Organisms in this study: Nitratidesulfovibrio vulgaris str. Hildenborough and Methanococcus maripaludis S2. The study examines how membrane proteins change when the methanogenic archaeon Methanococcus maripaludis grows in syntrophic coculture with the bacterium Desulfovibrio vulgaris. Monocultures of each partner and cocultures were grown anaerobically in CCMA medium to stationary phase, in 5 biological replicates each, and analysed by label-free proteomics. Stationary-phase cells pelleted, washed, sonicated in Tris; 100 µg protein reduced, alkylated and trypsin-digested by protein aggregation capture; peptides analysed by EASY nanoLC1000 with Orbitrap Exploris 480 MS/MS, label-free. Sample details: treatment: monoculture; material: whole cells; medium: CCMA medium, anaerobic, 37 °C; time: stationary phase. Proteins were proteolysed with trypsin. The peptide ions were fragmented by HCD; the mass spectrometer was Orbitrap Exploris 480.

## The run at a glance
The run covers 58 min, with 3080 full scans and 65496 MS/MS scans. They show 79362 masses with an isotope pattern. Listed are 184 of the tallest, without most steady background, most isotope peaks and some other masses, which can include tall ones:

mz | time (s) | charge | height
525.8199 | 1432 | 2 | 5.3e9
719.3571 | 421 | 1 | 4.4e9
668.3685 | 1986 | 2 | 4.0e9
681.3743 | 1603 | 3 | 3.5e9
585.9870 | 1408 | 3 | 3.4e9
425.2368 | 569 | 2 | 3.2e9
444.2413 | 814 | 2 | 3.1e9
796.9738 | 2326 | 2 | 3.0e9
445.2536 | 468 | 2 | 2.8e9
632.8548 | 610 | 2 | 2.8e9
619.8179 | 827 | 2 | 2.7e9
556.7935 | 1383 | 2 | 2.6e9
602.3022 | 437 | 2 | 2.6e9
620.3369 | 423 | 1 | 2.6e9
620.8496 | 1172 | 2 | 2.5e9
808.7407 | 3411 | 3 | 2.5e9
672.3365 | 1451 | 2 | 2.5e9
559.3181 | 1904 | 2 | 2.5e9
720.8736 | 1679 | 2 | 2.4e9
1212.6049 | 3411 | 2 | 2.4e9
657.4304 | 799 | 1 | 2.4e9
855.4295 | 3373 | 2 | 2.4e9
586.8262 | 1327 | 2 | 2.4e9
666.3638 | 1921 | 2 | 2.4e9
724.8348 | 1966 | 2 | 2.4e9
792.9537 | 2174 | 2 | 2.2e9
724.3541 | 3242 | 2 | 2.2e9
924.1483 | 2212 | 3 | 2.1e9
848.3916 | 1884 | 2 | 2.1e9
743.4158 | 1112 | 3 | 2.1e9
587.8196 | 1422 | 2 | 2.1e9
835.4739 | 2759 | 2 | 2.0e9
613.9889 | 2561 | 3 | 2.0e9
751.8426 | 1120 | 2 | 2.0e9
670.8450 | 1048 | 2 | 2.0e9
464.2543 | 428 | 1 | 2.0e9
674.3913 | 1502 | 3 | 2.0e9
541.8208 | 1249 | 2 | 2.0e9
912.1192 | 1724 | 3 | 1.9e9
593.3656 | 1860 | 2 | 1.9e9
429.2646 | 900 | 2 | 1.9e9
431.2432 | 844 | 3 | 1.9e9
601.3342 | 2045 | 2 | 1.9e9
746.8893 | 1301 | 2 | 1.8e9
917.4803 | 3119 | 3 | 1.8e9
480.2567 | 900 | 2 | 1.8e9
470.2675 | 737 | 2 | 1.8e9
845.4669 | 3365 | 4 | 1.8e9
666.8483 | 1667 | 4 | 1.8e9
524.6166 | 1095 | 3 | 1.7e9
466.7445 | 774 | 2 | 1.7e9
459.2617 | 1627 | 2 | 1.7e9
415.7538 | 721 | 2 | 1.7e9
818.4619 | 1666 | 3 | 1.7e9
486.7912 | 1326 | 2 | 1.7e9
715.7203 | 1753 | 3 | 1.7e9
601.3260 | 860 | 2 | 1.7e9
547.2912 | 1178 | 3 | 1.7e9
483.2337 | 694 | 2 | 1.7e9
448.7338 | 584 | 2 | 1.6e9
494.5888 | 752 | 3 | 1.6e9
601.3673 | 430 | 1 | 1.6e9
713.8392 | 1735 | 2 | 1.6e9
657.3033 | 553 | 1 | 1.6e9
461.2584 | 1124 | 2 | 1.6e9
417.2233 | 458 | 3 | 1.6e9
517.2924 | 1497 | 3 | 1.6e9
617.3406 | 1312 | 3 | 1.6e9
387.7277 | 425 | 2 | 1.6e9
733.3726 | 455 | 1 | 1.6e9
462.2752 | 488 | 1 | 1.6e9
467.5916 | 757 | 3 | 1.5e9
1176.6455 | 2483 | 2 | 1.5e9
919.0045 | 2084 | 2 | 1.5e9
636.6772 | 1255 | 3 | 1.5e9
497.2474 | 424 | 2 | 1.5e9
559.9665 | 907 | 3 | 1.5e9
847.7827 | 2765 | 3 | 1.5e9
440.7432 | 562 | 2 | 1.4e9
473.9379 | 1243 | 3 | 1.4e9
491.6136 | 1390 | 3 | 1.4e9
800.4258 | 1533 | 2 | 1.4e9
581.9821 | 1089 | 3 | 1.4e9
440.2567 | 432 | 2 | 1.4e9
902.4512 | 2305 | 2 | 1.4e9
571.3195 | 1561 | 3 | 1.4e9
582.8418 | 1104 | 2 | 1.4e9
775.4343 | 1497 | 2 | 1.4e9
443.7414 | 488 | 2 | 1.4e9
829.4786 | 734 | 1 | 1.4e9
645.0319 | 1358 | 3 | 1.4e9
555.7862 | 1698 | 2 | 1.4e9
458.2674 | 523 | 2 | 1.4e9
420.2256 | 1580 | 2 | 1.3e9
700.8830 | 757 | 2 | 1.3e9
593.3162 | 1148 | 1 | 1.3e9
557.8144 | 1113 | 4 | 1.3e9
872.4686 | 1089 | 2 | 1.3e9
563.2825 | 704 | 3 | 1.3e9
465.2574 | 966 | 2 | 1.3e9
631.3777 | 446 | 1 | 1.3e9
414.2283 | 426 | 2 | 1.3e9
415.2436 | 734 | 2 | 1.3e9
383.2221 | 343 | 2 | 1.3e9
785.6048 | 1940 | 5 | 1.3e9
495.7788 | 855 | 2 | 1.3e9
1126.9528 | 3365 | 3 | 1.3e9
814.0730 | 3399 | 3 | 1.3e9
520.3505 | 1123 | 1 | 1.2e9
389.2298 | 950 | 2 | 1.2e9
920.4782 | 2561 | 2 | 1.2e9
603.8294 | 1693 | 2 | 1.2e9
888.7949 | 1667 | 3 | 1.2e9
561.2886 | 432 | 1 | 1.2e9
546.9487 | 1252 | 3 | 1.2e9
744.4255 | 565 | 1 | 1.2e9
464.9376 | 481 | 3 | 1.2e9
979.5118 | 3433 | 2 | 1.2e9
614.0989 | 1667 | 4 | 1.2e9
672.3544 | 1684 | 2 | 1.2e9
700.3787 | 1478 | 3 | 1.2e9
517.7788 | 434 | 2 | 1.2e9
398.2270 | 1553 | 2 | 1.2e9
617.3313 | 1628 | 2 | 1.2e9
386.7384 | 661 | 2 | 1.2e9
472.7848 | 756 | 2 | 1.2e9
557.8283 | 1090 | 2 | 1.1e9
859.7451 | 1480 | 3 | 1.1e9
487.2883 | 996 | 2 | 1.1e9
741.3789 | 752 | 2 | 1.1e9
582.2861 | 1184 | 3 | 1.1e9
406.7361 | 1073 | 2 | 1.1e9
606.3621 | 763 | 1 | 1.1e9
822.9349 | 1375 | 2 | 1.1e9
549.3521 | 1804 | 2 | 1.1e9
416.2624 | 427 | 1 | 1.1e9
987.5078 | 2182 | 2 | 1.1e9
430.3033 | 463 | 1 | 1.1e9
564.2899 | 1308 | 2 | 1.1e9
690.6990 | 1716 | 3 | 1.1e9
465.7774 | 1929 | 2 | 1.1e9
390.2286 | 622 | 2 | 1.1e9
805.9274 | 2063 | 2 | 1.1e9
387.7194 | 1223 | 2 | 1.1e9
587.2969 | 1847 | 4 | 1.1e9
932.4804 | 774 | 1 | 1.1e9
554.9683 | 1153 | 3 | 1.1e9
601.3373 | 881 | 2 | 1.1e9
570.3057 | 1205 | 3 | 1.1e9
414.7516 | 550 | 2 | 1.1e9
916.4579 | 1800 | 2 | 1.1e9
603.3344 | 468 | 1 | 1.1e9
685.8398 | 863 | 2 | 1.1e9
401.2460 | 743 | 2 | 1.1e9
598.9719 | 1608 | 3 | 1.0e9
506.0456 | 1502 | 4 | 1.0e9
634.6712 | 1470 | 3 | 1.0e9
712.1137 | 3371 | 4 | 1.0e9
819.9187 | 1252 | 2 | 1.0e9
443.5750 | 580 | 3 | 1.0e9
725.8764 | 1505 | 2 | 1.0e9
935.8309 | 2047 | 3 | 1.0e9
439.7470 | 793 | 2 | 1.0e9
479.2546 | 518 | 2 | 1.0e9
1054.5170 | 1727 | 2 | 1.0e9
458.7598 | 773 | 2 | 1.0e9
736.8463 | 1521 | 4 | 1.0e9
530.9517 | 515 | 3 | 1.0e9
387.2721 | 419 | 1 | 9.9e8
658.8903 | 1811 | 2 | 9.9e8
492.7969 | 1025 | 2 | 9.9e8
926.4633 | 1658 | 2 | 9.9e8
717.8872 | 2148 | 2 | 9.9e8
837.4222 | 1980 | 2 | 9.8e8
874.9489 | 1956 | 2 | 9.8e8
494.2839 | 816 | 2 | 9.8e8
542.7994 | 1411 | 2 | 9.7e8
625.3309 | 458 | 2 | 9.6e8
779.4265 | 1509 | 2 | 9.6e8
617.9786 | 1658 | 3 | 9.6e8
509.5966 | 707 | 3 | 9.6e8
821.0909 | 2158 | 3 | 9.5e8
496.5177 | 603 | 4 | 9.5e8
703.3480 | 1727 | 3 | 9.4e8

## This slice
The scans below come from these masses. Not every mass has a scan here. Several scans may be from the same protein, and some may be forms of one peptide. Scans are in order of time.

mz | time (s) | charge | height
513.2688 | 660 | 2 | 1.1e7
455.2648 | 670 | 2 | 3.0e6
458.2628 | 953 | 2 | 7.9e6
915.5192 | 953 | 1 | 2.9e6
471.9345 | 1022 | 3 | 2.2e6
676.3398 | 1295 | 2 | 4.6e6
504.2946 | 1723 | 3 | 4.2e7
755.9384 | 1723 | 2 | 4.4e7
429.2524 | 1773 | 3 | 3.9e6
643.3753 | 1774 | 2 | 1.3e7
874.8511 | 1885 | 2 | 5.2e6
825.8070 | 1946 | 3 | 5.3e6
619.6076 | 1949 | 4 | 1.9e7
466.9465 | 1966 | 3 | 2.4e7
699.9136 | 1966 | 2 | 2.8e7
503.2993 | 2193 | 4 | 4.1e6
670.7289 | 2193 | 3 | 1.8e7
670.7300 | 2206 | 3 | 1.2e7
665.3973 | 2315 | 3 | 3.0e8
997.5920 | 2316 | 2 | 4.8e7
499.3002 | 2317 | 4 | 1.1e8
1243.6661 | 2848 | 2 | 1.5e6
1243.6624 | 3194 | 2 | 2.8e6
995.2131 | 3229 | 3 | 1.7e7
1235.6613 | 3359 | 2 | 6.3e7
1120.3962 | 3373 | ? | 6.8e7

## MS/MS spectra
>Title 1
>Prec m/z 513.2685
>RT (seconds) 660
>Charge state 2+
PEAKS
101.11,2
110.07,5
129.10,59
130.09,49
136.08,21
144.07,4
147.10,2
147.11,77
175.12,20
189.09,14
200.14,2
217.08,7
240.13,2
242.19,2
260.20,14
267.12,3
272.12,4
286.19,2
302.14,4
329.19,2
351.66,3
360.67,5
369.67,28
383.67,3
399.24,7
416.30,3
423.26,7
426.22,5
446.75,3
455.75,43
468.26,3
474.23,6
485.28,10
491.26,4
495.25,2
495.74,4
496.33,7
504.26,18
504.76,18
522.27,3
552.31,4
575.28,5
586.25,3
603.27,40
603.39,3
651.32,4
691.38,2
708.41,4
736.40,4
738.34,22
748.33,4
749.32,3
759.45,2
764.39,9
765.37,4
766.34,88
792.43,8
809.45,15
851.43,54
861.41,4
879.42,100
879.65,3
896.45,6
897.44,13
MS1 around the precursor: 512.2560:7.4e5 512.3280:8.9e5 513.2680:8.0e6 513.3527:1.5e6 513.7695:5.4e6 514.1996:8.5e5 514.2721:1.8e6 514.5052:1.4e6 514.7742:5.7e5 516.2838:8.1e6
Plausible peptides: unknown

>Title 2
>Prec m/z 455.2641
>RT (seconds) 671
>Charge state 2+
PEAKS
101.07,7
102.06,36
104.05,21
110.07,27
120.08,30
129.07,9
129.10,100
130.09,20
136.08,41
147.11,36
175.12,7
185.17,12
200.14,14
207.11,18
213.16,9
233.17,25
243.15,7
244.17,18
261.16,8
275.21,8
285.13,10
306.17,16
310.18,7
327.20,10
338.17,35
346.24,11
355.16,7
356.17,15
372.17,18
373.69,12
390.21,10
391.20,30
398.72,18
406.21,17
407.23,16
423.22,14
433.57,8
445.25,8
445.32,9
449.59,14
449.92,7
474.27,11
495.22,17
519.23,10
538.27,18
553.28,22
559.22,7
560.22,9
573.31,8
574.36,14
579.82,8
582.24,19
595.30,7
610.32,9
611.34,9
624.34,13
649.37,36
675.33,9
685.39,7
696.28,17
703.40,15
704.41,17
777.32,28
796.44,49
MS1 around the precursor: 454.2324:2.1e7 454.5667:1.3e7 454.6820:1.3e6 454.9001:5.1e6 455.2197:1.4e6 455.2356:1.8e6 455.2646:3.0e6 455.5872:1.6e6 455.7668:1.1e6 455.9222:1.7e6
Plausible peptides: {"IFNKYPK": "80%"}
Protein: Conserved hypothetical archaeal protein (MMP1309, Q6LXP0), if the peptide is right
Interpreted peaks:
147.11  y1
244.17  y2
407.23  y3
649.37  y5
796.44  y6
398.72  y6++
261.16  b2
129.10  y1-H2O
130.09  y1-NH3
390.21  y6-NH3++
243.15  b2-H2O
233.17  a2
406.21  internal NKY
553.28  internal FNKY
120.08  Imm-F
136.08  Imm-Y
Likely co-fragmented peptide: M[Oxidation]GPEQVEEVAKK [z=3] - y2 275.21, y3 346.24, y4 445.32, b5 559.22, y6 703.40

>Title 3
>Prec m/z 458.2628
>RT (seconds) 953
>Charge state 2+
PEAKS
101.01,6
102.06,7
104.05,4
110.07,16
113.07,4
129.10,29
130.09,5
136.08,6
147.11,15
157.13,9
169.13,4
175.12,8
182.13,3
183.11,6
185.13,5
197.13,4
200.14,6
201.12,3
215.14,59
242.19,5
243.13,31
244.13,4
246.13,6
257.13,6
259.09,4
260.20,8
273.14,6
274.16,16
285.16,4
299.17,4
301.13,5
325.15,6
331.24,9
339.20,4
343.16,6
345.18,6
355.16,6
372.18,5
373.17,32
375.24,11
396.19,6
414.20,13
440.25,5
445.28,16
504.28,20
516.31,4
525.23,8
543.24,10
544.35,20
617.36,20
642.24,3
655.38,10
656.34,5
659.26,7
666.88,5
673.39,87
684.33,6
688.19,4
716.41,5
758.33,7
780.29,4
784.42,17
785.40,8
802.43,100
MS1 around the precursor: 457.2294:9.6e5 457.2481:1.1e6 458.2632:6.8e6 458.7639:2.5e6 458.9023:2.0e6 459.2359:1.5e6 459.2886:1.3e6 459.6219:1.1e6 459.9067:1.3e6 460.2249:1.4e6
Plausible peptides: {"IEEVNALK": "99%"}
Protein: Large ribosomal subunit protein uL10 (rpl10, Q6M0L1)
Interpreted peaks:
147.11  y1
260.20  y2
331.24  y3
445.28  y4
544.35  y5
673.39  y6
802.43  y7
243.13  b2
372.18  b3
129.10  y1-H2O
130.09  y1-NH3
242.19  y2-H2O
655.38  y6-H2O
784.42  y7-H2O
785.40  y7-NH3
215.14  a2
157.13  internal AL-CO
185.13  internal AL
259.09  internal EE
285.16  internal VNA
299.17  internal NAL
325.15  internal EVN-H2O
343.16  internal EVN
414.20  internal EVNA
102.06  Imm-E
Likely co-fragmented peptide: KDENDGVIEISR [z=3] - y1 175.12, b3 373.17, y3 375.24, y4 504.28, y5 617.36, b7 758.33

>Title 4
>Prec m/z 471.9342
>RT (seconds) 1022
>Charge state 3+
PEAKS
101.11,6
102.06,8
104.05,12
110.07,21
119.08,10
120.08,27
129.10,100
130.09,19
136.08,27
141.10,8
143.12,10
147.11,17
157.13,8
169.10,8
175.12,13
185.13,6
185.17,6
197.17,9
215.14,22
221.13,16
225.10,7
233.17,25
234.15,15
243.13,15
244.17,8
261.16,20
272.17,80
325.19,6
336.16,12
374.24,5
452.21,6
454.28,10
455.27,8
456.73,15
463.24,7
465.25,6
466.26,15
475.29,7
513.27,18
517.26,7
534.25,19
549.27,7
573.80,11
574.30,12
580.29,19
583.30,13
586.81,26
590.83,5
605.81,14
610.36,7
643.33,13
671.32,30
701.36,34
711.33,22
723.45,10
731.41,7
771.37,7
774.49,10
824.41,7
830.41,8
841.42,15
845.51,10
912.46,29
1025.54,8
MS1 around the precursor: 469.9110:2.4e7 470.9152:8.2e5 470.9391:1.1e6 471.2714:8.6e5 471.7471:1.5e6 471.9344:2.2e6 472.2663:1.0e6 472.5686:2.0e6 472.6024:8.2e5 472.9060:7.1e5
Plausible peptides: {"KLFLAGIHGNESK": "99%"}
Protein: Conserved hypothetical archaeal protein (MMP1309, Q6LXP0)
Interpreted peaks:
147.11  y1
234.15  y2
534.25  y5
671.32  y6
336.16  y6++
841.42  y8
912.46  y9
456.73  y9++
1025.54  y10
513.27  y10++
586.81  y11++
590.83  b11++
129.10  y1-H2O
130.09  y1-NH3
101.11  a1
466.26  p-NH3+++
374.24  internal LFL
102.06  Imm-E
110.07  Imm-H
120.08  Imm-F

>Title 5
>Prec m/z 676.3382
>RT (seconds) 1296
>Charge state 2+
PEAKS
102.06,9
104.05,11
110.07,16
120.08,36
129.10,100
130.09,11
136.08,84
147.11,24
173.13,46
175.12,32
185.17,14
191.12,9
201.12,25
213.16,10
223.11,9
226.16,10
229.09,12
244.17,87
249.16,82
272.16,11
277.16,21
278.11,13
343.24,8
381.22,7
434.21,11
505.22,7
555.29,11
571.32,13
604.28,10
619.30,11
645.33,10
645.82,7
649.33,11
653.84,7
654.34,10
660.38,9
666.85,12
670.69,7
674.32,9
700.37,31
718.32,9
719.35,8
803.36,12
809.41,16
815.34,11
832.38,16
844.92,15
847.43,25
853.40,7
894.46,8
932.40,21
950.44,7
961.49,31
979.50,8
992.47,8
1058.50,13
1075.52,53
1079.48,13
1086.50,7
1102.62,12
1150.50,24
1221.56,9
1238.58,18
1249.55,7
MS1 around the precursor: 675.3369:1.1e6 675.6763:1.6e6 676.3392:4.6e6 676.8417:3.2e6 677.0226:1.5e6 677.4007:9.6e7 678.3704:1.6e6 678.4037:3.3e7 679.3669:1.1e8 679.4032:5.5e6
Plausible peptides: {"IYNNFENNVPK": "99%"}
Protein: Conserved hypothetical archaeal protein (MMP1309, Q6LXP0)
Interpreted peaks:
147.11  y1
244.17  y2
343.24  y3
571.32  y5
700.37  y6
847.43  y7
961.49  y8
1075.52  y9
1238.58  y10
277.16  b2
129.10  y1-H2O
130.09  y1-NH3
226.16  y2-H2O
1058.50  y9-NH3
1221.56  y10-NH3
249.16  a2
229.09  internal NN
278.11  internal YN
102.06  Imm-E
120.08  Imm-F
136.08  Imm-Y

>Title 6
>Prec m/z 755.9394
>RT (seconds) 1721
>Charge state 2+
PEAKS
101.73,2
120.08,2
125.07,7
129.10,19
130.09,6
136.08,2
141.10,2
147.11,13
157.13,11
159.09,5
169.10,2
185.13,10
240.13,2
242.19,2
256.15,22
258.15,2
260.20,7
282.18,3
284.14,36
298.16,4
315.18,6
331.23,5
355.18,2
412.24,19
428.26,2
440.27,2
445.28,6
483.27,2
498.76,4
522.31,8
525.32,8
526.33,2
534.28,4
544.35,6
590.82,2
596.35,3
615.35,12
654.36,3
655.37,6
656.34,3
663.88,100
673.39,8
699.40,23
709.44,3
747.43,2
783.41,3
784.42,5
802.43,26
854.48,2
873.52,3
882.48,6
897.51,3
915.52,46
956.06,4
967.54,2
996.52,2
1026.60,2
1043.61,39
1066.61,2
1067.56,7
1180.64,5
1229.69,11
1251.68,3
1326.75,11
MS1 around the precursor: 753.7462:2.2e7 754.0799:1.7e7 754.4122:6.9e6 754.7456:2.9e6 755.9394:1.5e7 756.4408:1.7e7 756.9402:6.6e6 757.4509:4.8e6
Relative to scan 3, the neutral mass is about 595.35 Da heavier. Shared peaks include scan 3's y1, y2, y3, y4, y5, y6 and y7.
Plausible peptides: {"IAPWKIEEVNALK": "99%"}
Protein: Large ribosomal subunit protein uL10 (rpl10, Q6M0L1)
Interpreted peaks:
147.11  y1
260.20  y2
331.23  y3
445.28  y4
544.35  y5
673.39  y6
802.43  y7
915.52  y8
1043.61  y9
522.31  y9++
1229.69  y10
615.35  y10++
1326.75  y11
663.88  y11++
699.40  y12++
185.13  b2
282.18  b3
596.35  b5
709.44  b6
1180.64  b10
590.82  b10++
1251.68  b11
129.10  y1-H2O
130.09  y1-NH3
242.19  y2-H2O
784.42  y7-H2O
897.51  y8-H2O
157.13  a2
141.10  internal AP-CO
169.10  internal AP
256.15  internal PW-CO
284.14  internal PW
315.18  internal WK
355.18  internal APW
412.24  internal PWK
428.26  internal WKI
483.27  internal APWK
525.32  internal PWKI
654.36  internal PWKIE
783.41  internal PWKIEE
159.09  Imm-W

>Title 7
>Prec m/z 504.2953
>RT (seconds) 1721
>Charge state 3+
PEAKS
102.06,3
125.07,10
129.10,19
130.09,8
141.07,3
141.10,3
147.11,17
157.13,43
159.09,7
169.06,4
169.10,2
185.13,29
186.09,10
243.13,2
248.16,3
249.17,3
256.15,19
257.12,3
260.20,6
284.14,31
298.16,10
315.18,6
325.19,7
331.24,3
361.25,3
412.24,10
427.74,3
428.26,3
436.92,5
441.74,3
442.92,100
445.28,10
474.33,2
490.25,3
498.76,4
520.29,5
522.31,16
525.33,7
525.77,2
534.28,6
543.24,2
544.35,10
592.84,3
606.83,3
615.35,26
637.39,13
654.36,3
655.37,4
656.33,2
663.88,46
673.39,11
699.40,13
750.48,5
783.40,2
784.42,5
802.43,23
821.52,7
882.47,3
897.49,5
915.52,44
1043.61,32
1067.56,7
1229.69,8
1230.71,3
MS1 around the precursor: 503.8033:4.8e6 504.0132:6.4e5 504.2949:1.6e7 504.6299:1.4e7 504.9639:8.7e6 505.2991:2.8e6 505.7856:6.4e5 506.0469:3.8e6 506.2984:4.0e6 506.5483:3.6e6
Same neutral mass as scan 6, at another charge and at about the same time. Shared peaks include that scan's y7, y8, y9, y9++, y10, y10++, y11++ and y12++.
Plausible peptides: {"IAPWKIEEVNALK": "99%"}
Protein: Large ribosomal subunit protein uL10 (rpl10, Q6M0L1)
Interpreted peaks:
147.11  y1
260.20  y2
331.24  y3
445.28  y4
544.35  y5
673.39  y6
802.43  y7
915.52  y8
1043.61  y9
522.31  y9++
1229.69  y10
615.35  y10++
663.88  y11++
442.92  y11+++
699.40  y12++
185.13  b2
129.10  y1-H2O
130.09  y1-NH3
784.42  y7-H2O
606.83  y10-NH3++
157.13  a2
141.10  internal AP-CO
169.10  internal AP
243.13  internal IE
256.15  internal PW-CO
284.14  internal PW
315.18  internal WK
412.24  internal PWK
654.36  internal PWKIE
783.40  internal PWKIEE
102.06  Imm-E
159.09  Imm-W
Likely co-fragmented peptide: ANAIYLLTK [z=2] - b2 186.09, y2 248.16, b3 257.12, y3 361.25, y4 474.33, y5 637.39, y6 750.48, y7 821.52

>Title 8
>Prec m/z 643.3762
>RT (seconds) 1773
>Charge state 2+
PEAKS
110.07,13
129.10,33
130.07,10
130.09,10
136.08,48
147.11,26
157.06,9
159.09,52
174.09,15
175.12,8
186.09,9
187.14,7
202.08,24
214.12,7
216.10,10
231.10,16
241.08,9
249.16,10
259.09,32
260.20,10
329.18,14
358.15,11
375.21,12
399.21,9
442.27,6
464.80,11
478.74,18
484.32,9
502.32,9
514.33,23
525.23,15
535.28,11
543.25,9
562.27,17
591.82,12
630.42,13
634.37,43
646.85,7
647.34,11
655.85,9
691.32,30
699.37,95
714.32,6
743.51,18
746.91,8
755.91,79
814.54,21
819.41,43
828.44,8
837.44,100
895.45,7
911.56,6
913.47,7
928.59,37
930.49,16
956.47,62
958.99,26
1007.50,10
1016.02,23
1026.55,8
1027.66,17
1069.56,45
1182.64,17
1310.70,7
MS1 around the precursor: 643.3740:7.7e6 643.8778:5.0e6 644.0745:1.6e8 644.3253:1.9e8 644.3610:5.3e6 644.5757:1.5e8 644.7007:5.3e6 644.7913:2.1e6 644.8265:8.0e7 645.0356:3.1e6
Plausible peptides: {"EEVNALKELLK": "99%"}
Protein: Large ribosomal subunit protein uL10 (rpl10, Q6M0L1)
Interpreted peaks:
147.11  y1
260.20  y2
502.32  y4
630.42  y5
743.51  y6
814.54  y7
928.59  y8
464.80  y8++
1027.66  y9
514.33  y9++
259.09  b2
543.25  b5
913.47  b8
1026.55  b9
129.10  y1-H2O
130.09  y1-NH3
484.32  y4-H2O
911.56  y8-NH3
241.08  b2-H2O
525.23  b5-H2O
895.45  b8-H2O
231.10  a2
634.37  p-H2O++
442.27  internal ALKE

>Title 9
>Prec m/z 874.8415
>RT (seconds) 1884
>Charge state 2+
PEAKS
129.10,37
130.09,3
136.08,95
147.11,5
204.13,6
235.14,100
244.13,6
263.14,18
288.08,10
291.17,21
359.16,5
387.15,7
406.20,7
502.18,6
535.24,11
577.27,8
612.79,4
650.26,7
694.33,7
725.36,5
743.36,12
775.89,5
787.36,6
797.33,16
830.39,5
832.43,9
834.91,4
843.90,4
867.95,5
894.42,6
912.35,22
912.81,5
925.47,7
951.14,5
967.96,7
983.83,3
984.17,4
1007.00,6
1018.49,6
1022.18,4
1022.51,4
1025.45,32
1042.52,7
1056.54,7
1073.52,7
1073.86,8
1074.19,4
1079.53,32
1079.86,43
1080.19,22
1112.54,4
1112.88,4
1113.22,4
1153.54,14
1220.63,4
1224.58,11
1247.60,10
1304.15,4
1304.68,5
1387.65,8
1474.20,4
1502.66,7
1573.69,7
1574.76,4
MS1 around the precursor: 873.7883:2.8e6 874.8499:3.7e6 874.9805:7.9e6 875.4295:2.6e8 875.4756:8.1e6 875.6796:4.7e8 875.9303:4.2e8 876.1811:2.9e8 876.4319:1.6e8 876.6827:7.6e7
Plausible peptides: no peptide assigned

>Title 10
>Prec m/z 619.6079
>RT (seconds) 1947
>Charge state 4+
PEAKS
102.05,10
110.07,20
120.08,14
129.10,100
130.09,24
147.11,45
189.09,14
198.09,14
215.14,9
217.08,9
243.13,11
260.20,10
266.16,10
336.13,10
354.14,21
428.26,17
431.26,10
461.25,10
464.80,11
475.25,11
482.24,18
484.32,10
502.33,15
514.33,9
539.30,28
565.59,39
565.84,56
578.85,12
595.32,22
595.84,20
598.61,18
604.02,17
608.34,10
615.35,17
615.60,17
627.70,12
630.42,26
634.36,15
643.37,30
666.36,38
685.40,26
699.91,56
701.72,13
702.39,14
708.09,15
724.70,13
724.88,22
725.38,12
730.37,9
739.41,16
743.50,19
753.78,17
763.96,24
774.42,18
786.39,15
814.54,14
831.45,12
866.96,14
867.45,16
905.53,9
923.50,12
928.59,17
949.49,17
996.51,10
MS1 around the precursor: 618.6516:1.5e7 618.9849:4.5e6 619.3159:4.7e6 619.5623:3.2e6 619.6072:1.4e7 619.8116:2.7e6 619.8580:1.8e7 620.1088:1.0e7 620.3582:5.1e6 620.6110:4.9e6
Relative to scan 8, this peptide measures about 1189.66 Da heavier. Shared peaks include that scan's y2, y4, y5, y6, y7, y8, y8++ and y9++.
Plausible peptides: {"SEHKIAPWKIEEVNALKELLK": "99%"}
Protein: Large ribosomal subunit protein uL10 (rpl10, Q6M0L1)
Interpreted peaks:
147.11  y1
260.20  y2
502.33  y4
630.42  y5
743.50  y6
814.54  y7
928.59  y8
464.80  y8++
514.33  y9++
578.85  y10++
643.37  y11++
699.91  y12++
763.96  y13++
905.53  y15++
604.02  y15+++
627.70  y16+++
708.09  y18+++
753.78  y19+++
565.59  y19++++
217.08  b2
354.14  b3
482.24  b4
595.32  b5
666.36  b6
949.49  b8
475.25  b8++
539.30  b9++
595.84  b10++
724.88  b12++
774.42  b13++
831.45  b14++
866.96  b15++
923.50  b16++
701.72  b18+++
739.41  b19+++
129.10  y1-H2O
130.09  y1-NH3
484.32  y4-H2O
634.36  y11-H2O++
336.13  b3-H2O
189.09  a2
615.35  p-NH3++++
215.14  internal IE-CO
243.13  internal IE
266.16  internal HK
102.05  Imm-E
110.07  Imm-H
565.84  y19++++ 13C
615.60  p-NH3++++ 13C

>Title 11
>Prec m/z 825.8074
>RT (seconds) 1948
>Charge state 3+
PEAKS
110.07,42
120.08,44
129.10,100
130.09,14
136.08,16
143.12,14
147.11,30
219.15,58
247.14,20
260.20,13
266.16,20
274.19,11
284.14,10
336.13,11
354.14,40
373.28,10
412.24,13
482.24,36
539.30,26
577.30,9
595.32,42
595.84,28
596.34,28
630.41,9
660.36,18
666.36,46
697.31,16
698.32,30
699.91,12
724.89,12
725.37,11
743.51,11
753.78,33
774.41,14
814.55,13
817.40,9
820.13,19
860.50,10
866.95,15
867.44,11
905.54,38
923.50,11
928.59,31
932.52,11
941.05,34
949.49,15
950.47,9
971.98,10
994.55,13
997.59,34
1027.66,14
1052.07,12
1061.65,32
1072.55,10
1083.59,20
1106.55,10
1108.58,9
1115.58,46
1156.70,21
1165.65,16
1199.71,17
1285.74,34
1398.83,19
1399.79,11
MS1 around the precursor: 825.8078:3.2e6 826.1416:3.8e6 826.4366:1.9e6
The same neutral mass as scan 10, in a different charge state and at about the same time. Recurring here: scan 10's y2, y5, y6, y7, y8, y12++, y15++ and y19+++.
Plausible peptides: {"SEHKIAPWKIEEVNALKELLK": "99%"}
Protein: Large ribosomal subunit protein uL10 (rpl10, Q6M0L1)
Interpreted peaks:
147.11  y1
260.20  y2
373.28  y3
630.41  y5
743.51  y6
814.55  y7
928.59  y8
1027.66  y9
1156.70  y10
1285.74  y11
1398.83  y12
699.91  y12++
905.54  y15++
941.05  y16++
997.59  y17++
1061.65  y18++
753.78  y19+++
354.14  b3
482.24  b4
595.32  b5
666.36  b6
949.49  b8
539.30  b9++
595.84  b10++
660.36  b11++
724.89  b12++
774.41  b13++
866.95  b15++
923.50  b16++
1052.07  b18++
129.10  y1-H2O
130.09  y1-NH3
336.13  b3-H2O
820.13  p-NH3+++
266.16  internal HK
412.24  internal PWK
110.07  Imm-H
596.34  b10++ 13C

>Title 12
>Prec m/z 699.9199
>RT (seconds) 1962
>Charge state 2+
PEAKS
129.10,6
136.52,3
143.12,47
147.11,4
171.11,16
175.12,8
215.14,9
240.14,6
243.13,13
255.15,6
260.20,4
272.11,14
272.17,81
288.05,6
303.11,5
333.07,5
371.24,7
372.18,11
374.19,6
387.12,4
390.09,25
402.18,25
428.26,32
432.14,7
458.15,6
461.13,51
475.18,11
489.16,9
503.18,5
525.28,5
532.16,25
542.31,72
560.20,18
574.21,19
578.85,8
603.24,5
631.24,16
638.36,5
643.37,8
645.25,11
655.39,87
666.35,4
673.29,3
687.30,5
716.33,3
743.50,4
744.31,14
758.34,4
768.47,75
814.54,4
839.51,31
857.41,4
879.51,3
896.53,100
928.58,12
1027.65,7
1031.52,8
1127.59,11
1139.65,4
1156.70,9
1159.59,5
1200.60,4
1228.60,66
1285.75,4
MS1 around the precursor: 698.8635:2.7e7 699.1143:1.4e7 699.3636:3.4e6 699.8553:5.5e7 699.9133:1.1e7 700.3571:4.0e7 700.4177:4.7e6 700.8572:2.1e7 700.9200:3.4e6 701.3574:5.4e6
Relative to scan 8, the neutral mass is about 113.09 Da heavier. Recurring here: scan 8's y1, y2, y6, y7, y8 and y9. Moved by the same mass: scan 8's b2 to 372.18 (b3 here), b9 to 1139.65 (b10 here).
Plausible peptides: {"IEEVNALKELLK": "90%"}
Protein: Large ribosomal subunit protein uL10 (rpl10, Q6M0L1)
Interpreted peaks:
147.11  y1
260.20  y2
743.50  y6
814.54  y7
928.58  y8
1027.65  y9
1156.70  y10
578.85  y10++
1285.75  y11
643.37  y11++
243.13  b2
372.18  b3
1139.65  b10
129.10  y1-H2O
215.14  a2

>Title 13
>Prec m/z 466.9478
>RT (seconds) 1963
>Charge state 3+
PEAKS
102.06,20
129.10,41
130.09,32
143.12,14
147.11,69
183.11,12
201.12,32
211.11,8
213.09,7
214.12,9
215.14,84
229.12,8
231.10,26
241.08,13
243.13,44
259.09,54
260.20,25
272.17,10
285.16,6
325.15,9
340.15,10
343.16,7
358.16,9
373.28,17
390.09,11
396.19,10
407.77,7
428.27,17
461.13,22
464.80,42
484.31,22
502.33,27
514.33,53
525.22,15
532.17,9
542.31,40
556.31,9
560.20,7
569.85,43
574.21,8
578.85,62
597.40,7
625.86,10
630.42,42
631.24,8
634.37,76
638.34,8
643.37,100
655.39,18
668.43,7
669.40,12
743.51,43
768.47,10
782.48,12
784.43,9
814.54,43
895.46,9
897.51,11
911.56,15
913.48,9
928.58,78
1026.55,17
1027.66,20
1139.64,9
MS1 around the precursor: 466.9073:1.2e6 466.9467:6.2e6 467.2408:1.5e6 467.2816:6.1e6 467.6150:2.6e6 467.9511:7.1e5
The same neutral mass as scan 12, at another charge and at about the same time. The peaks in common include that scan's y1, y2, y6, y7, y8, y9, y10++ and y11++.
Plausible peptides: {"IEEVNALKELLK": "99%"}
Protein: Large ribosomal subunit protein uL10 (rpl10, Q6M0L1)
Interpreted peaks:
147.11  y1
260.20  y2
373.28  y3
502.33  y4
630.42  y5
743.51  y6
814.54  y7
407.77  y7++
928.58  y8
464.80  y8++
1027.66  y9
514.33  y9++
578.85  y10++
643.37  y11++
243.13  b2
897.51  b8
1026.55  b9
1139.64  b10
129.10  y1-H2O
130.09  y1-NH3
484.31  y4-H2O
911.56  y8-NH3
569.85  y10-H2O++
634.37  y11-H2O++
215.14  a2
201.12  internal EV-CO
211.11  internal EV-H2O
214.12  internal VN
229.12  internal EV
231.10  internal EE-CO
241.08  internal EE-H2O
259.09  internal EE
285.16  internal VNA
325.15  internal EVN-H2O
340.15  internal EEV-H2O
343.16  internal EVN
358.16  internal EEV
102.06  Imm-E

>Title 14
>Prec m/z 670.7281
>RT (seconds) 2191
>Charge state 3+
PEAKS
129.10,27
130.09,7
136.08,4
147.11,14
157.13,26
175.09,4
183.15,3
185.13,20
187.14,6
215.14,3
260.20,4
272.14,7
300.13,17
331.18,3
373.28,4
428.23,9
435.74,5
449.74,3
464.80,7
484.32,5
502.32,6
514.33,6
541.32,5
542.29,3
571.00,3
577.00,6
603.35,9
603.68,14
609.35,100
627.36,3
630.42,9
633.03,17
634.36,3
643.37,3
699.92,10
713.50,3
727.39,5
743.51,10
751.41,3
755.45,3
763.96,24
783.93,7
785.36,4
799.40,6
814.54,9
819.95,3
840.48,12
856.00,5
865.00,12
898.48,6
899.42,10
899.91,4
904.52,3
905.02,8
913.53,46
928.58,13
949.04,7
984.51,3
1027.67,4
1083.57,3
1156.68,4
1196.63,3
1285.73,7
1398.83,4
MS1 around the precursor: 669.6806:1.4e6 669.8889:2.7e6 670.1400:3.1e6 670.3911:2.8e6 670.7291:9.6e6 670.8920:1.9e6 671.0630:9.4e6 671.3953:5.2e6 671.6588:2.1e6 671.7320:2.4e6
Against scan 11, this peptide measures about 465.24 Da lighter. The peaks in common include that scan's y6, y7, y8, y9, y10, y11, y12 and y12++.
Plausible peptides: {"IAPW[Oxidation]KIEEVNALKELLK": "85%"}
Protein: Large ribosomal subunit protein uL10 (rpl10, Q6M0L1)
Interpreted peaks:
147.11  y1
260.20  y2
373.28  y3
187.14  y3++
502.32  y4
630.42  y5
743.51  y6
814.54  y7
928.58  y8
464.80  y8++
1027.67  y9
514.33  y9++
1156.68  y10
1285.73  y11
643.37  y11++
1398.83  y12
699.92  y12++
763.96  y13++
865.00  y14++
577.00  y14+++
913.53  y15++
609.35  y15+++
949.04  y16++
633.03  y16+++
185.13  b2
1196.63  b10
129.10  y1-H2O
130.09  y1-NH3
484.32  y4-H2O
634.36  y11-H2O++
755.45  y13-NH3++
856.00  y14-H2O++
904.52  y15-H2O++
905.02  y15-NH3++
157.13  a2
272.14  internal PW[Oxidation]-CO
300.13  internal PW[Oxidation]
331.18  internal W[Oxidation]K
428.23  internal PW[Oxidation]K
541.32  internal PW[Oxidation]KI
799.40  internal PW[Oxidation]KIEE

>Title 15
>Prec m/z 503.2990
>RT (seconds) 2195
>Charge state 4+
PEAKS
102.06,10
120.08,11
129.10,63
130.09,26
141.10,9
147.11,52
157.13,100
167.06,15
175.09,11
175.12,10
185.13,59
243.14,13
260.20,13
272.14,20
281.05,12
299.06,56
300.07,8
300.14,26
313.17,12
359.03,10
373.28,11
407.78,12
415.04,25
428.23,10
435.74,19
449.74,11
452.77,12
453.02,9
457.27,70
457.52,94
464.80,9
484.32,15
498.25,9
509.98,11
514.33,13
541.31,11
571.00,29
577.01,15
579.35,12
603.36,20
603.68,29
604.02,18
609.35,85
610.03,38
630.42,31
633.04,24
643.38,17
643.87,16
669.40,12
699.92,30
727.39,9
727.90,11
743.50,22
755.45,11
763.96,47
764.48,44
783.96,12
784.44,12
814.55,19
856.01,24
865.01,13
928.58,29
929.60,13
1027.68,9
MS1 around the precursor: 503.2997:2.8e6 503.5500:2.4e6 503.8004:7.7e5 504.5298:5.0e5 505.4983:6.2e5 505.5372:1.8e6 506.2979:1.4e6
The same neutral mass as scan 14, in a different charge state and at about the same time. Recurring here: that scan's y9++, y11++, y12++, y13++, y14++, y14+++, y15+++ and y16+++.
Plausible peptides: {"IAPW[Oxidation]KIEEVNALKELLK": "80%", "IAP[Oxidation]WKIEEVNALKELLK": "10%"}
The fragments leave the site open.
Protein: Large ribosomal subunit protein uL10 (rpl10, Q6M0L1)
Interpreted peaks (first sequence):
147.11  y1
260.20  y2
373.28  y3
630.42  y5
743.50  y6
814.55  y7
407.78  y7++
928.58  y8
464.80  y8++
1027.68  y9
514.33  y9++
643.38  y11++
699.92  y12++
763.96  y13++
865.01  y14++
577.01  y14+++
609.35  y15+++
457.27  y15++++
633.04  y16+++
185.13  b2
129.10  y1-H2O
130.09  y1-NH3
484.32  y4-H2O
755.45  y13-NH3++
856.01  y14-H2O++
157.13  a2
243.14  internal IE
272.14  internal PW[Oxidation]-CO
300.14  internal PW[Oxidation]
428.23  internal PW[Oxidation]K
102.06  Imm-E
457.52  y15++++ 13C

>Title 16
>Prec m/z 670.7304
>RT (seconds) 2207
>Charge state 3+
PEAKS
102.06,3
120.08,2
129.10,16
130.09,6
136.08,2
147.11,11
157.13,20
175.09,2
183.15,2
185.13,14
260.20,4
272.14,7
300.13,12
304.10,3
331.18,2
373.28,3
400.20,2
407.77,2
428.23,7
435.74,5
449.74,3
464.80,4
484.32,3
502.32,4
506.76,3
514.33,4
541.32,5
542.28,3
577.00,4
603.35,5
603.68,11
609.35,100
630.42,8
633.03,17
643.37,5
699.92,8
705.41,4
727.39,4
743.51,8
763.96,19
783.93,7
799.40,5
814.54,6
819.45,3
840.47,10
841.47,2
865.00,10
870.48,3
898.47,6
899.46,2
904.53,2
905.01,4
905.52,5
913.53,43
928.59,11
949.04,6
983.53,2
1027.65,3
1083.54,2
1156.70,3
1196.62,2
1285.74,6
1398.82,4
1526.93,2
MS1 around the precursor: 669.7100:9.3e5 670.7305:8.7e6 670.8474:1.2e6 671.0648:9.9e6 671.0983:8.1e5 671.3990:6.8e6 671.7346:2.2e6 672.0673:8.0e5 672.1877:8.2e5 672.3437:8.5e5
Same precursor as scan 14 and at about the same time. Shared peaks include scan 14's y12++, y13++, y14++, y14+++, y15++, y15+++, y16++ and y16+++.
Plausible peptides: {"IAPW[Oxidation]KIEEVNALKELLK": "90%"}
Protein: Large ribosomal subunit protein uL10 (rpl10, Q6M0L1)
Interpreted peaks:
147.11  y1
260.20  y2
373.28  y3
502.32  y4
630.42  y5
743.51  y6
814.54  y7
407.77  y7++
928.59  y8
464.80  y8++
1027.65  y9
514.33  y9++
1156.70  y10
1285.74  y11
643.37  y11++
1398.82  y12
699.92  y12++
1526.93  y13
763.96  y13++
865.00  y14++
577.00  y14+++
913.53  y15++
609.35  y15+++
949.04  y16++
633.03  y16+++
185.13  b2
983.53  b8
1196.62  b10
819.45  b14++
129.10  y1-H2O
130.09  y1-NH3
484.32  y4-H2O
904.53  y15-H2O++
905.01  y15-NH3++
157.13  a2
272.14  internal PW[Oxidation]-CO
300.13  internal PW[Oxidation]
331.18  internal W[Oxidation]K
428.23  internal PW[Oxidation]K
541.32  internal PW[Oxidation]KI
799.40  internal PW[Oxidation]KIEE
102.06  Imm-E
905.52  y15-NH3++ 13C

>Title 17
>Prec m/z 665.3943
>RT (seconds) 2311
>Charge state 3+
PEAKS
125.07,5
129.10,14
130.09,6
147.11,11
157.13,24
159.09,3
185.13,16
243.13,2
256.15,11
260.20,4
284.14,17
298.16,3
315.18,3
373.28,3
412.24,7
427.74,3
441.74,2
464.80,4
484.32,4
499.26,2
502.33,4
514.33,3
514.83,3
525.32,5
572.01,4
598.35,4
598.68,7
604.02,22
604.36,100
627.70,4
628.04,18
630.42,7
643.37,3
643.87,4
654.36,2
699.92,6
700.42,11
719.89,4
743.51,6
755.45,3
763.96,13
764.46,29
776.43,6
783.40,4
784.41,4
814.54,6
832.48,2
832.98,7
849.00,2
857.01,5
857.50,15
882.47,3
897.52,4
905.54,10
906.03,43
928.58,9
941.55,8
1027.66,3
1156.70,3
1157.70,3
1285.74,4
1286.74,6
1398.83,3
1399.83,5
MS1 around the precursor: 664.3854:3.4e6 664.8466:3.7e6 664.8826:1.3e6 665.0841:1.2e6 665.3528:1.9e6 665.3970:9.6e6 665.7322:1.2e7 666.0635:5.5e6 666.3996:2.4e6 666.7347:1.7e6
Compared with scan 14, this peptide measures about 16.00 Da lighter. Shared peaks include that scan's y9, y9++, y10, y11, y11++, y12, y12++ and y13++. Shifted by that mass, divided by the ion's charge: scan 14's y14++ to 857.01, y15++ to 905.54, y15+++ to 604.02, y16+++ to 627.70.
Plausible peptides: {"IAPWKIEEVNALKELLK": "99%"}
Protein: Large ribosomal subunit protein uL10 (rpl10, Q6M0L1)
Interpreted peaks:
147.11  y1
260.20  y2
373.28  y3
502.33  y4
630.42  y5
743.51  y6
814.54  y7
928.58  y8
464.80  y8++
1027.66  y9
514.33  y9++
1156.70  y10
1285.74  y11
643.37  y11++
1398.83  y12
699.92  y12++
763.96  y13++
857.01  y14++
905.54  y15++
604.02  y15+++
627.70  y16+++
185.13  b2
129.10  y1-H2O
130.09  y1-NH3
484.32  y4-H2O
755.45  y13-NH3++
157.13  a2
412.24  internal PWK
525.32  internal PWKI
654.36  internal PWKIE
159.09  Imm-W
514.83  y9++ 13C
643.87  y11++ 13C
1157.70  y10 13C
1286.74  y11 13C
1399.83  y12 13C

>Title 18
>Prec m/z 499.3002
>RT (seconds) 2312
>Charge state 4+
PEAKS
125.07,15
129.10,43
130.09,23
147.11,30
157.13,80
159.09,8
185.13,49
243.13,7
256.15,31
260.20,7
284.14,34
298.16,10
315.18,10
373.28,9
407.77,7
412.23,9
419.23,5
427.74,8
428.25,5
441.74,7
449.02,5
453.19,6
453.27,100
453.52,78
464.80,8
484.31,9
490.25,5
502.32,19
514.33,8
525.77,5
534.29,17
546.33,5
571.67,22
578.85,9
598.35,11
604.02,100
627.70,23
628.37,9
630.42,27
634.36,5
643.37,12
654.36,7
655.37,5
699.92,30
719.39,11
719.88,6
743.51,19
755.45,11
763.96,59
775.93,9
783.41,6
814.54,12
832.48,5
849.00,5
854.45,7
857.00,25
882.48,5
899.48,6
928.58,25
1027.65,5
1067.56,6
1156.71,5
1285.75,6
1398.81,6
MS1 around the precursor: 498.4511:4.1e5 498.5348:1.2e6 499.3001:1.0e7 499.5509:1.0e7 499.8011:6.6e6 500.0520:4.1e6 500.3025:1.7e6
Same neutral mass as scan 17, at another charge and at about the same time. Shared peaks include that scan's y11, y11++, y12, y12++, y13++, y14++, y15+++ and y16+++.
Plausible peptides: {"IAPWKIEEVNALKELLK": "99%"}
Protein: Large ribosomal subunit protein uL10 (rpl10, Q6M0L1)
Interpreted peaks:
147.11  y1
260.20  y2
373.28  y3
502.32  y4
630.42  y5
743.51  y6
814.54  y7
407.77  y7++
928.58  y8
464.80  y8++
1027.65  y9
514.33  y9++
1156.71  y10
578.85  y10++
1285.75  y11
643.37  y11++
1398.81  y12
699.92  y12++
763.96  y13++
857.00  y14++
571.67  y14+++
604.02  y15+++
453.27  y15++++
627.70  y16+++
185.13  b2
129.10  y1-H2O
130.09  y1-NH3
484.31  y4-H2O
634.36  y11-H2O++
755.45  y13-NH3++
157.13  a2
243.13  internal IE
256.15  internal PW-CO
284.14  internal PW
315.18  internal WK
412.23  internal PWK
783.41  internal PWKIEE
159.09  Imm-W
453.52  y15++++ 13C

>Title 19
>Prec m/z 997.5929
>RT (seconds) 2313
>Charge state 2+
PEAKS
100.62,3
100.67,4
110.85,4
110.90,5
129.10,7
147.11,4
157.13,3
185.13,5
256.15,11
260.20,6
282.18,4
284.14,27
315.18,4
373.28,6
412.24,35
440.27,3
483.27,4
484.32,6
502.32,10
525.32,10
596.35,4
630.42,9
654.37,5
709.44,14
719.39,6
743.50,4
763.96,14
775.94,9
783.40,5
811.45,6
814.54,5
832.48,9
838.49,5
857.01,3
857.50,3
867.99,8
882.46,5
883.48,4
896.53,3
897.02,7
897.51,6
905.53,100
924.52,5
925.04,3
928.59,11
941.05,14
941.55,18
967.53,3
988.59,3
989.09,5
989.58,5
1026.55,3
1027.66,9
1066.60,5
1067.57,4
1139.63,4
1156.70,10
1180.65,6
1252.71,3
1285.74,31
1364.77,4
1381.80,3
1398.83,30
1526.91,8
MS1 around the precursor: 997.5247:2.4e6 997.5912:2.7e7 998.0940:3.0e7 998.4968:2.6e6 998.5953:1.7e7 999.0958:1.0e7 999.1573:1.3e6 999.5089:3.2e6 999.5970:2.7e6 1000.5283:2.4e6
The same neutral mass as scan 18, in a different charge state and at about the same time. The peaks in common include scan 18's y7, y8, y9, y10, y11, y12, y13++ and y14++.
Plausible peptides: {"IAPWKIEEVNALKELLK": "99%"}
Protein: Large ribosomal subunit protein uL10 (rpl10, Q6M0L1)
Interpreted peaks:
147.11  y1
260.20  y2
373.28  y3
502.32  y4
630.42  y5
743.50  y6
814.54  y7
928.59  y8
1027.66  y9
1156.70  y10
1285.74  y11
1398.83  y12
1526.91  y13
763.96  y13++
857.01  y14++
905.53  y15++
941.05  y16++
185.13  b2
282.18  b3
596.35  b5
709.44  b6
838.49  b7
967.53  b8
1066.60  b9
1180.65  b10
1364.77  b12
811.45  b14++
867.99  b15++
129.10  y1-H2O
484.32  y4-H2O
1381.80  y12-NH3
896.53  y15-H2O++
897.02  y15-NH3++
157.13  a2
988.59  p-H2O++
256.15  internal PW-CO
284.14  internal PW
315.18  internal WK
412.24  internal PWK
483.27  internal APWK
525.32  internal PWKI
654.37  internal PWKIE
857.50  y14++ 13C
941.55  y16++ 13C
989.09  p-H2O++ 13C

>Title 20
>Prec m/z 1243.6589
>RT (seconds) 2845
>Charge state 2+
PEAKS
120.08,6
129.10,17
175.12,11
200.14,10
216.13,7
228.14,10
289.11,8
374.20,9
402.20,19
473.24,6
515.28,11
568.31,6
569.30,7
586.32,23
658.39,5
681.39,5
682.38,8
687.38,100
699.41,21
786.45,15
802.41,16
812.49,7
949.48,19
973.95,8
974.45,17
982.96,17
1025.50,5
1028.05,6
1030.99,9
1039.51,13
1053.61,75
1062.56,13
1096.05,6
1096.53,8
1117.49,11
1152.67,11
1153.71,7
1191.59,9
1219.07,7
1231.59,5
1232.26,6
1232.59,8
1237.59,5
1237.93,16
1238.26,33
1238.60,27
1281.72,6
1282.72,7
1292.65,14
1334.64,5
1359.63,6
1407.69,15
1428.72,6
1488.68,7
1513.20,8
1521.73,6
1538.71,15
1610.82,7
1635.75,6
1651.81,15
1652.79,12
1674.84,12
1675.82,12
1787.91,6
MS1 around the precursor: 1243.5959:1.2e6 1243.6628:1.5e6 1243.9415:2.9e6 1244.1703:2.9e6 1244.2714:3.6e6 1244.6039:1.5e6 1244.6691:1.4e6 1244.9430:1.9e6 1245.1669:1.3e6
Plausible peptides: {"SSNIIALIDM[Oxidation]MEVPAVQLQEIR": "55%", "SSNIIALIDMM[Oxidation]EVPAVQLQEIR": "45%"}
The fragments leave the site open.
Protein: Large ribosomal subunit protein uL10 (rpl10, Q6M0L1)
Interpreted peaks (first sequence):
175.12  y1
658.39  y5
786.45  y6
1053.61  y9
1152.67  y10
1281.72  y11
1674.84  y14
1787.91  y15
289.11  b3
402.20  b4
515.28  b5
586.32  b6
699.41  b7
812.49  b8
1334.64  b12
1610.82  y14-CH4SO
568.31  b6-H2O
569.30  b6-NH3
681.39  b7-H2O
682.38  b7-NH3
374.20  a4
1282.72  y11 13C

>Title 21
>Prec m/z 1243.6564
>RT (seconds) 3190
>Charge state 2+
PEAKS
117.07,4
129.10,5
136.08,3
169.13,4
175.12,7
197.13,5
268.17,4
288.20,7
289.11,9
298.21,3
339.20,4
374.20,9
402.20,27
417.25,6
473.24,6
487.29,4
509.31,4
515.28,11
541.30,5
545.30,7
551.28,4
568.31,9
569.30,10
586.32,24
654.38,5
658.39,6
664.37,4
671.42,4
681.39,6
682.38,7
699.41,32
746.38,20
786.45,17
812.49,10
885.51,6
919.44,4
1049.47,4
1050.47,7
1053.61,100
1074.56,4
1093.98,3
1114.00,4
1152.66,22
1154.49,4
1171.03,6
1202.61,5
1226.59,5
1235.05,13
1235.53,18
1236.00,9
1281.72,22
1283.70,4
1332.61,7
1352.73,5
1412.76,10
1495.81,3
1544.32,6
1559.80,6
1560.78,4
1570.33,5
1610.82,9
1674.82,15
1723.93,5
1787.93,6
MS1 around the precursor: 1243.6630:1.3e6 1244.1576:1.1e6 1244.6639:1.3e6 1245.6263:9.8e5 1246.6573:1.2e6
Plausible peptides: {"SSNIIALIDM[Oxidation]MEVPAVQLQEIR": "98%"}
Protein: Large ribosomal subunit protein uL10 (rpl10, Q6M0L1)
Interpreted peaks:
175.12  y1
288.20  y2
417.25  y3
545.30  y4
658.39  y5
786.45  y6
885.51  y7
1053.61  y9
1152.66  y10
1281.72  y11
1412.76  y12
1559.80  y13
1674.82  y14
1787.93  y15
289.11  b3
402.20  b4
515.28  b5
586.32  b6
699.41  b7
812.49  b8
1074.56  b10
1495.81  y13-CH4SO
1610.82  y14-CH4SO
568.31  b6-H2O
569.30  b6-NH3
681.39  b7-H2O
682.38  b7-NH3
374.20  a4
487.29  a5
169.13  internal VP-CO
197.13  internal VP
268.17  internal VPA
298.21  internal IIA
509.31  internal PAVQL

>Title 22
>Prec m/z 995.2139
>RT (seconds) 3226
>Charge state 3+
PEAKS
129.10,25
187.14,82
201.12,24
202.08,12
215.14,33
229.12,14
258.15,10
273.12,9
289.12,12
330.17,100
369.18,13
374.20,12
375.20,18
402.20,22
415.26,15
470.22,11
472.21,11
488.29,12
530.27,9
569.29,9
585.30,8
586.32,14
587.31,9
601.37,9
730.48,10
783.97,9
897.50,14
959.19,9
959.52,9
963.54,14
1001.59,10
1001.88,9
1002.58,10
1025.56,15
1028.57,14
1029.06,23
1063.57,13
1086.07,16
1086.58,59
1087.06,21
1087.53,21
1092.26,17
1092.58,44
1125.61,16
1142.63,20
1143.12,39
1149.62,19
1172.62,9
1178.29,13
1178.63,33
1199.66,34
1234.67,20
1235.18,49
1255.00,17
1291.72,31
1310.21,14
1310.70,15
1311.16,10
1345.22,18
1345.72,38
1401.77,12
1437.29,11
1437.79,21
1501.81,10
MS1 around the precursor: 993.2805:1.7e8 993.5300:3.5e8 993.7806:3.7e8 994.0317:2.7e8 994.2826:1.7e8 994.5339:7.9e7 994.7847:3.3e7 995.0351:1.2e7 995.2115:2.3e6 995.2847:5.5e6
Plausible peptides: {"SSNIIALIDMMEVPAVQLQ[Deamidated]EIRDKIR": "45%", "SSNIIALIDMMEVPAVQ[Deamidated]LQEIRDKIR": "45%"}
Protein: Large ribosomal subunit protein uL10 (rpl10, Q6M0L1)
Interpreted peaks (first sequence):
783.97  y13++
963.54  y16++
1029.06  y17++
1086.58  y18++
1143.12  y19++
1199.66  y20++
1235.18  y21++
1291.72  y22++
289.12  b3
402.20  b4
586.32  b6
569.29  b6-NH3
374.20  a4

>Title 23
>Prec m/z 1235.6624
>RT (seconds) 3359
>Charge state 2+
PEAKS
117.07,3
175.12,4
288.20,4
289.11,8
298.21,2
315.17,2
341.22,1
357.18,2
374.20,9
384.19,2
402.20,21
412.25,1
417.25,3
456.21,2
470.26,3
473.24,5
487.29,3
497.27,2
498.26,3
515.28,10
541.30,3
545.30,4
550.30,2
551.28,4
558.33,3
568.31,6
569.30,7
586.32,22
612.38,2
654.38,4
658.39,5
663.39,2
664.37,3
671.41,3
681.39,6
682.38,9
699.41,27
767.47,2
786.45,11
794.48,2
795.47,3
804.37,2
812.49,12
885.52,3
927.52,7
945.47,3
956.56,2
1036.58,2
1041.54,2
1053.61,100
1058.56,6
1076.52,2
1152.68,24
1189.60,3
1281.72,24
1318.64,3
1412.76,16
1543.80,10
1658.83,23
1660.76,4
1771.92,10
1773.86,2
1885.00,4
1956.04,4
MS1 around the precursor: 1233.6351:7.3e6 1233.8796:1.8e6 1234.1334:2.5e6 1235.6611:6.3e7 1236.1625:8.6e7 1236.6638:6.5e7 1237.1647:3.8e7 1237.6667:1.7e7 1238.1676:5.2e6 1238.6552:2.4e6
Relative to scan 21, this peptide measures about 15.99 Da lighter. Recurring here: scan 21's y4, y5, y6, y7, y9, y10, y11 and y12. Moved by the same mass: scan 21's b10 to 1058.56, y13 to 1543.80, y14 to 1658.83, y15 to 1771.92.
Plausible peptides: {"SSNIIALIDMMEVPAVQLQEIR": "99%"}
Protein: Large ribosomal subunit protein uL10 (rpl10, Q6M0L1)
Interpreted peaks:
175.12  y1
288.20  y2
417.25  y3
545.30  y4
658.39  y5
786.45  y6
885.52  y7
956.56  y8
1053.61  y9
1152.68  y10
1281.72  y11
1412.76  y12
1543.80  y13
1658.83  y14
1771.92  y15
1885.00  y16
1956.04  y17
289.11  b3
402.20  b4
515.28  b5
586.32  b6
699.41  b7
812.49  b8
927.52  b9
1058.56  b10
1189.60  b11
1318.64  b12
1036.58  y9-NH3
384.19  b4-H2O
497.27  b5-H2O
498.26  b5-NH3
568.31  b6-H2O
569.30  b6-NH3
681.39  b7-H2O
682.38  b7-NH3
794.48  b8-H2O
795.47  b8-NH3
1041.54  b10-NH3
374.20  a4
487.29  a5
558.33  a6
671.41  a7
298.21  internal IIA
315.17  internal SNI
341.22  internal NII
412.25  internal NIIA

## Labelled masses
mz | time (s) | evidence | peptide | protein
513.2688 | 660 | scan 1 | unknown | -
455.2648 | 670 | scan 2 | IFNKYPK (uncertain) | Conserved hypothetical archaeal protein (Q6LXP0), if the peptide is right
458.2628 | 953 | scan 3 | IEEVNALK | rpl10
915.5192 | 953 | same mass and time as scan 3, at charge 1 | IEEVNALK | rpl10
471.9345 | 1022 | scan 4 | KLFLAGIHGNESK | Conserved hypothetical archaeal protein (Q6LXP0)
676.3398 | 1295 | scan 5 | IYNNFENNVPK | Conserved hypothetical archaeal protein (Q6LXP0)
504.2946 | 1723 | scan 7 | IAPWKIEEVNALK | rpl10
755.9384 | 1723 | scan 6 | IAPWKIEEVNALK | rpl10
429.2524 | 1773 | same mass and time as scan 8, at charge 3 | EEVNALKELLK | rpl10
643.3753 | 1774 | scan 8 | EEVNALKELLK | rpl10
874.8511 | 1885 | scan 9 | unknown | -
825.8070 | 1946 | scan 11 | SEHKIAPWKIEEVNALKELLK | rpl10
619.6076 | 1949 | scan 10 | SEHKIAPWKIEEVNALKELLK | rpl10
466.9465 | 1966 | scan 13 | IEEVNALKELLK | rpl10
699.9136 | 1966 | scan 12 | IEEVNALKELLK | rpl10
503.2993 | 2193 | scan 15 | IAPW[Oxidation]KIEEVNALKELLK (site uncertain) | rpl10
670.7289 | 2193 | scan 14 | IAPW[Oxidation]KIEEVNALKELLK | rpl10
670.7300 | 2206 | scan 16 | IAPW[Oxidation]KIEEVNALKELLK | rpl10
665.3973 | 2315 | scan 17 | IAPWKIEEVNALKELLK | rpl10
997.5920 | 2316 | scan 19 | IAPWKIEEVNALKELLK | rpl10
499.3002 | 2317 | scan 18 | IAPWKIEEVNALKELLK | rpl10
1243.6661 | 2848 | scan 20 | SSNIIALIDM[Oxidation]MEVPAVQLQEIR (site uncertain) | rpl10
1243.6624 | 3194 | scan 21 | SSNIIALIDM[Oxidation]MEVPAVQLQEIR | rpl10
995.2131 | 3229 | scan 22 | SSNIIALIDMMEVPAVQLQ[Deamidated]EIRDKIR (uncertain) | rpl10
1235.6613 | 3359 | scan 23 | SSNIIALIDMMEVPAVQLQEIR | rpl10
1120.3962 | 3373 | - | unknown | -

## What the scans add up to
- Scans 3, 6, 7, 8, 10, 11, 12, 13, 14, 15, 16, 17, 18, 19, 20, 21, 22 and 23: 8 peptides of Large ribosomal subunit protein uL10 (rpl10, Q6M0L1). These scans cover residues 6-52 of its 335 residues.
- Scans 4 and 5: 2 peptides of Conserved hypothetical archaeal protein (MMP1309, Q6LXP0). These scans cover residues 3-26 of its 203 residues. Scan 2 may belong here too.